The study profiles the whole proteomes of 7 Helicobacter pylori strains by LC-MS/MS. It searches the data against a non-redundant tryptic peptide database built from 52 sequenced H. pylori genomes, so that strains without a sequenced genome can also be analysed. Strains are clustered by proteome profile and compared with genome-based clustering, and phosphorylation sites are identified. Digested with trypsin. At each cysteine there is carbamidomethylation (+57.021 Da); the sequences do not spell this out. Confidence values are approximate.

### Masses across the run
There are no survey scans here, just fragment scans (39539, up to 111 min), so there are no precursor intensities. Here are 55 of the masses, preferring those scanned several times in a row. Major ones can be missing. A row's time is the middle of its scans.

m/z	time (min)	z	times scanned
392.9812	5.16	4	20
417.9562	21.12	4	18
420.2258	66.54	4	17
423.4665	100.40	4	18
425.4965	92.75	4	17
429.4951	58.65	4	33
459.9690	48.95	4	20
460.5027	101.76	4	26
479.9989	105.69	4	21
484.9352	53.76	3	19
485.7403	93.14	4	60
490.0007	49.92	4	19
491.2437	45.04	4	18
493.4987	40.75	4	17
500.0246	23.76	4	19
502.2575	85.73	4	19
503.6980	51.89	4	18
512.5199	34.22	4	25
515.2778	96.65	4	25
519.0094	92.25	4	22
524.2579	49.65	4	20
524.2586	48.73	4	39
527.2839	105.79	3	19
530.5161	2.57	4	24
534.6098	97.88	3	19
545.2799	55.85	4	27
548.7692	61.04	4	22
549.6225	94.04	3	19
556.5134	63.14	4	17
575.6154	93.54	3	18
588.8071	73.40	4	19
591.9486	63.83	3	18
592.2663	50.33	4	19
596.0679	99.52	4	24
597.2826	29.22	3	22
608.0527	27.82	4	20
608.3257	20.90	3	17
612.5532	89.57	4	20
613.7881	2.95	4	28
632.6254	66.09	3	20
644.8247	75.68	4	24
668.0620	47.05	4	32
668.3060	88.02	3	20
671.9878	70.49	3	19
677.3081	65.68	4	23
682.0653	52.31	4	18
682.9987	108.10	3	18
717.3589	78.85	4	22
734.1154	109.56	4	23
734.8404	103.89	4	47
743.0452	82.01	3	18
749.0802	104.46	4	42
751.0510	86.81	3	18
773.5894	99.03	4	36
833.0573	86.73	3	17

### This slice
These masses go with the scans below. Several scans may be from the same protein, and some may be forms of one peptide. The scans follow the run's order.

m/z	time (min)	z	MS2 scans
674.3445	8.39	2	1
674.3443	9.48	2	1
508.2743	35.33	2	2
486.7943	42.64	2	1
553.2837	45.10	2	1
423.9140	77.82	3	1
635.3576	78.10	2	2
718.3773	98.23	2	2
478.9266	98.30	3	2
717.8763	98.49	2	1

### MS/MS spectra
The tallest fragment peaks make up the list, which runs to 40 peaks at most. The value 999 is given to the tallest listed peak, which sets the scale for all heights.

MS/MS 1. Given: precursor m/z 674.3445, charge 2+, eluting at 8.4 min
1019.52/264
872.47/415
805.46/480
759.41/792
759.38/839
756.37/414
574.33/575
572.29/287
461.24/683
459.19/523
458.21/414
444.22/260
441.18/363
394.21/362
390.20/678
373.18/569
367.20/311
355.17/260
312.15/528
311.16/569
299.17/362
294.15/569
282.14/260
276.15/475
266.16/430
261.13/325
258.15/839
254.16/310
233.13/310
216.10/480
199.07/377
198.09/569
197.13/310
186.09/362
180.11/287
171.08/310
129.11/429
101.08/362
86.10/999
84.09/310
Assignments:
258.15 y2-H2O
759.41 y7
461.24 y4
390.20 y3
574.33 y5
198.09 b2-H2O
311.16 b3-H2O
373.18 y3-NH3
312.15 b3-NH3
459.19 b4-NH3
216.10 b2
276.15 y2
872.47 y8
458.21 b4-H2O
756.37 b7-H2O
199.07 b2-NH3
186.09 internal GQ
299.17 internal LGQ
261.13 internal IM(ox)
233.13 internal IM(ox)-CO
572.29 b5-NH3
1019.52 y9
444.22 y4-NH3
Suggested sequence: QSIM(ox)LGQLANEK
Conf.: confident, 99%
Source protein: Outer-membrane protein of the hefABC efflux system (hefA, A0A238GUZ6)

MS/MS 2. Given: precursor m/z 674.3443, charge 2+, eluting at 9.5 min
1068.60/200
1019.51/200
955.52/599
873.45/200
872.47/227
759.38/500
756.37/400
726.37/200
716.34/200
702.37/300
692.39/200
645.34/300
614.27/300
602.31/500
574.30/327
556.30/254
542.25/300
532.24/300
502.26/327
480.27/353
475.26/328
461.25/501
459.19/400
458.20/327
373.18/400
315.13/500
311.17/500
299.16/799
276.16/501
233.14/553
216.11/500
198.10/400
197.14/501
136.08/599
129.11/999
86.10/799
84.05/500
Same precursor as scan 1. Shared peaks include that scan's y2, y4, y8 and y9.
Assignments:
955.52 y9-CH4SO
276.16 y2
461.25 y4
311.17 b3-H2O
759.38 y7
373.18 y3-NH3
459.19 b4-NH3
756.37 b7-H2O
458.20 b4-H2O
574.30 y5
702.37 y6
556.30 y5-H2O
872.47 y8
1019.51 y9
1068.60 y10-CH4SO
Suggested sequence: QSIM(ox)LGQLANEK
Conf.: confident, 99%
Source protein: Outer-membrane protein of the hefABC efflux system (hefA, A0A238GUZ6)

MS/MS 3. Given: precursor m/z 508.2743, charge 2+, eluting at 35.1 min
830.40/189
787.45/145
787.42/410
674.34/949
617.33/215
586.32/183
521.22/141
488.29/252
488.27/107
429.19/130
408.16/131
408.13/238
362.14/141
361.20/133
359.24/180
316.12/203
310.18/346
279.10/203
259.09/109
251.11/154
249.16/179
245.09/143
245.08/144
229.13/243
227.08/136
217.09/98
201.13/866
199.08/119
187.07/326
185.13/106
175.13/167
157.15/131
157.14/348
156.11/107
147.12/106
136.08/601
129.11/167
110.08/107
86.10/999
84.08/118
Assignments:
674.34 y6
201.13 a2
787.42 y7
488.29 y4
229.13 y2-NH3
617.33 y5
359.24 y3
429.19 internal IGEE
Suggested sequence: DIIGEELAR
Conf.: confident, 99%
Source protein: ATP synthase subunit a (atpB, P56085)

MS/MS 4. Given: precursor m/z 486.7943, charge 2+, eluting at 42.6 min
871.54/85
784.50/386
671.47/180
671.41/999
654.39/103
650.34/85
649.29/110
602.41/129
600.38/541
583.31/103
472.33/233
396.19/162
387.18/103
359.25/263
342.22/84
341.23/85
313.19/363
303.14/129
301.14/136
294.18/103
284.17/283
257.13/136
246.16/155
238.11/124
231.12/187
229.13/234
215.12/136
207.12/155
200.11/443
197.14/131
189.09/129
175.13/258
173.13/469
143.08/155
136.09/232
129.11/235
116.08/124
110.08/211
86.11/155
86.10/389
Assignments:
671.41 y6
600.38 y5
784.50 y7
313.19 internal LAQ
284.17 b3-H2O
359.25 y3
175.13 y1
129.11 imm. R
229.13 y2-NH3
472.33 y4
246.16 y2
189.09 b2
654.39 y6-NH3
871.54 y8
342.22 y3-NH3
Suggested sequence: TSLAQIIAR
Conf.: confident, 99%
Source protein: Replication-associated recombination protein A (AM496_07940, A0ABD4B3L7)

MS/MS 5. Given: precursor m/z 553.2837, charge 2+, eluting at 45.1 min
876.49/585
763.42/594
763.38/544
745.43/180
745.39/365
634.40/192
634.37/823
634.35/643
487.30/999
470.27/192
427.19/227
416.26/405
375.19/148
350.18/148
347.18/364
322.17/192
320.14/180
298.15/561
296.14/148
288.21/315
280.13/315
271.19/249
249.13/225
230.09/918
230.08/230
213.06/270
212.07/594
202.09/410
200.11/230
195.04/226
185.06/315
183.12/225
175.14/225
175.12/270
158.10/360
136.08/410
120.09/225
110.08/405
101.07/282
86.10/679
Assignments:
487.30 y4
634.37 y5
212.07 b2-H2O
763.42 y6
876.49 y7
202.09 a2
416.26 y3
745.39 y6-H2O
347.18 internal FAQ
158.10 y1-NH3
288.21 y2
101.07 imm. Q
175.12 y1
213.06 b2-NH3
271.19 y2-NH3
230.08 b2
470.27 y4-NH3
Suggested sequence: DNLEFAQLR
Conf.: confident, 99%
Source protein: HNH endonuclease (EC574_03115, A0A438ZKG2)

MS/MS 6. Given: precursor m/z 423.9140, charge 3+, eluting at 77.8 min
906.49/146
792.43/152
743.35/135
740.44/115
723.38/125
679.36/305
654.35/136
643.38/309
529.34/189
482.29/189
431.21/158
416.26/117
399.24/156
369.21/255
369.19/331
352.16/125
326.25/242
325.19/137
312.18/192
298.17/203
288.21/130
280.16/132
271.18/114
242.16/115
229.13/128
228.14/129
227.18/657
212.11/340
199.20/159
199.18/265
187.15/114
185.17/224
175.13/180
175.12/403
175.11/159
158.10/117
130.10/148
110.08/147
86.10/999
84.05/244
Assignments:
175.12 y1
643.38 y5
298.17 b3-H2O
529.34 y4
175.11 a2
431.21 b4
399.24 y3-NH3
325.19 internal PNL
288.21 y2
723.38 b7-H2O
416.26 y3
740.44 y6
271.18 y2-NH3
Suggested sequence: TTIDVPNLQLR
Conf.: confident, 99%
Source protein: Outer-membrane protein of the hefABC efflux system (hefA, A0A238GUZ6)

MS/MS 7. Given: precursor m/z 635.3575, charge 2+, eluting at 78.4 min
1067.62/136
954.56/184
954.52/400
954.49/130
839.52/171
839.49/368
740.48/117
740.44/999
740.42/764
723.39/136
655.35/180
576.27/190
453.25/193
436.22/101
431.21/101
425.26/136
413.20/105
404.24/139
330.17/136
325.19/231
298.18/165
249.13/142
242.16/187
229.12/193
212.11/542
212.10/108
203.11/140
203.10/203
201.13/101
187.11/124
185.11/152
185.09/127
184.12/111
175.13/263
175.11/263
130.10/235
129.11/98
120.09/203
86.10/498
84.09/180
The same neutral mass as scan 6, at another charge. Shared peaks include that scan's b4, y1 and y6.
Assignments:
740.44 y6
954.52 y8
175.11 a2
175.13 y1
325.19 internal PNL
203.10 b2
453.25 internal PNLQ
839.52 y7
298.18 b3-H2O
330.17 internal TID
723.39 b7-H2O
1067.62 y9
185.09 b2-H2O
413.20 b4-H2O
431.21 b4
Suggested sequence: TTIDVPNLQLR
Conf.: confident, 99%
Source protein: Outer-membrane protein of the hefABC efflux system (hefA, A0A238GUZ6)

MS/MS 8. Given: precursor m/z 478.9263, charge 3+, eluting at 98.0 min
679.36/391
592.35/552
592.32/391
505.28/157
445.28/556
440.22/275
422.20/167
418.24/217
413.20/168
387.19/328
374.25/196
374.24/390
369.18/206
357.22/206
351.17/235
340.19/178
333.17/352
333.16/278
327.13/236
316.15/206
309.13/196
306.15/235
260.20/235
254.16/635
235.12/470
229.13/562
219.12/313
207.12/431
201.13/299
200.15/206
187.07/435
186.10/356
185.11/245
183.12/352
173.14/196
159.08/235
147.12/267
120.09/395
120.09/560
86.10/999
Assignments:
254.16 b3-H2O
445.28 y4
592.35 y5
679.36 y6
374.24 y3
387.19 b4
333.16 internal FAN
440.22 b5-H2O
159.08 b2
260.20 y2
316.15 internal SLD
357.22 y3-NH3
369.18 b4-H2O
340.19 y6++
Suggested sequence: ASLDAANLSFANIK
Conf.: confident, 99%
Source protein: Outer-membrane protein of the hefABC efflux system (hefA, A0A238GUZ6)

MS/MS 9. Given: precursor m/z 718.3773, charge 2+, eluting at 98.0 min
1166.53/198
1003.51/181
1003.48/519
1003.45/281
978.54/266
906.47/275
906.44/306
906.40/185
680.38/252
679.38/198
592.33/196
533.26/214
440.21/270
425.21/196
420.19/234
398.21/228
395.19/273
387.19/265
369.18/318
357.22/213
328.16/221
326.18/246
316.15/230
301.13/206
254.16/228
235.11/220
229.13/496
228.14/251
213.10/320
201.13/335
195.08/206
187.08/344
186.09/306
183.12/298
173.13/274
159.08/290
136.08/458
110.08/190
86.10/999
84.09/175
Assignments:
369.18 b4-H2O
159.08 b2
440.21 b5-H2O
978.54 y9
387.19 b4
357.22 y3-NH3
679.38 y6
592.33 y5
Suggested sequence: ASLDAADLSFANIK
Conf.: probable, 90%
Source protein: Outer-membrane protein of the hefABC efflux system (hefA, A0A238GUZ6) (or a close relative)

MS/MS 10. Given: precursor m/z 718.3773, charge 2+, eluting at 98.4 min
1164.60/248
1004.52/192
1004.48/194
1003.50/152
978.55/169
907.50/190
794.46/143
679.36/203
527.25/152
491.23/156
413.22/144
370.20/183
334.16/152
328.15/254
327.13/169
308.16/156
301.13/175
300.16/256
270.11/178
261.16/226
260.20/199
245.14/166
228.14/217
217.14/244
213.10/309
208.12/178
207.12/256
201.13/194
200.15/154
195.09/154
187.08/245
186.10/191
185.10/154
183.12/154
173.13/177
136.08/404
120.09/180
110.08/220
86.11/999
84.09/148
Assignments:
1164.60 y11
679.36 y6
260.20 y2
907.50 y8
978.55 y9
Suggested sequence: ASLDAADLSFANIK
Conf.: probable, 90%
Source protein: Outer-membrane protein of the hefABC efflux system (hefA, A0A238GUZ6) (or a close relative)

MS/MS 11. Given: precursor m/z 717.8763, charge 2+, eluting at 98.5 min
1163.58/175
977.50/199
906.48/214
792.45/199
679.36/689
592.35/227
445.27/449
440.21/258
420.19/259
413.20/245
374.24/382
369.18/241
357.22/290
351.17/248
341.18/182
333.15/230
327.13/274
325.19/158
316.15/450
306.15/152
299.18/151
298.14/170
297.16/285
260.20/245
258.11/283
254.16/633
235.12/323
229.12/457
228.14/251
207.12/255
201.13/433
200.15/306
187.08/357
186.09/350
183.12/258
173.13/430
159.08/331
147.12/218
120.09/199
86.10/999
Same neutral mass as scan 8, at another charge. Recurring here: scan 8's y2, y3, y4, y5 and y6.
Assignments:
679.36 y6
254.16 b3-H2O
445.27 y4
374.24 y3
357.22 y3-NH3
440.21 b5-H2O
260.20 y2
369.18 b4-H2O
333.15 internal FAN
592.35 y5
906.48 y8
792.45 y7
977.50 y9
1163.58 y11
306.15 internal SFA
Suggested sequence: ASLDAANLSFANIK
Conf.: confident, 99%
Source protein: Outer-membrane protein of the hefABC efflux system (hefA, A0A238GUZ6)

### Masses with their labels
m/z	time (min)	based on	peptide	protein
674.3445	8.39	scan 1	QSIM(ox)LGQLANEK	hefA
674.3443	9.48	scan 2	QSIM(ox)LGQLANEK	hefA
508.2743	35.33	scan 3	DIIGEELAR	atpB
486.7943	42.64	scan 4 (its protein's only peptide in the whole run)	TSLAQIIAR	Replication-associated recombination protein A (A0ABD4B3L7) (rests on one peptide)
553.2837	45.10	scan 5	DNLEFAQLR	HNH endonuclease (A0A438ZKG2)
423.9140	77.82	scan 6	TTIDVPNLQLR	hefA
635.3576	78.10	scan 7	TTIDVPNLQLR	hefA
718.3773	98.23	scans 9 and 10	ASLDAADLSFANIK	hefA (or a close relative)
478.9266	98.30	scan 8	ASLDAANLSFANIK	hefA
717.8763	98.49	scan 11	ASLDAANLSFANIK	hefA

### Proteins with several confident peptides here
- Scans 1, 2, 6, 7, 8, 9, 10 and 11: 4 peptides of Outer-membrane protein of the hefABC efflux system (hefA, A0A238GUZ6). These scans cover residues 279-289, 367-378 and 410-423 of its 477 residues. 1 of the peptides could also come from a close relative.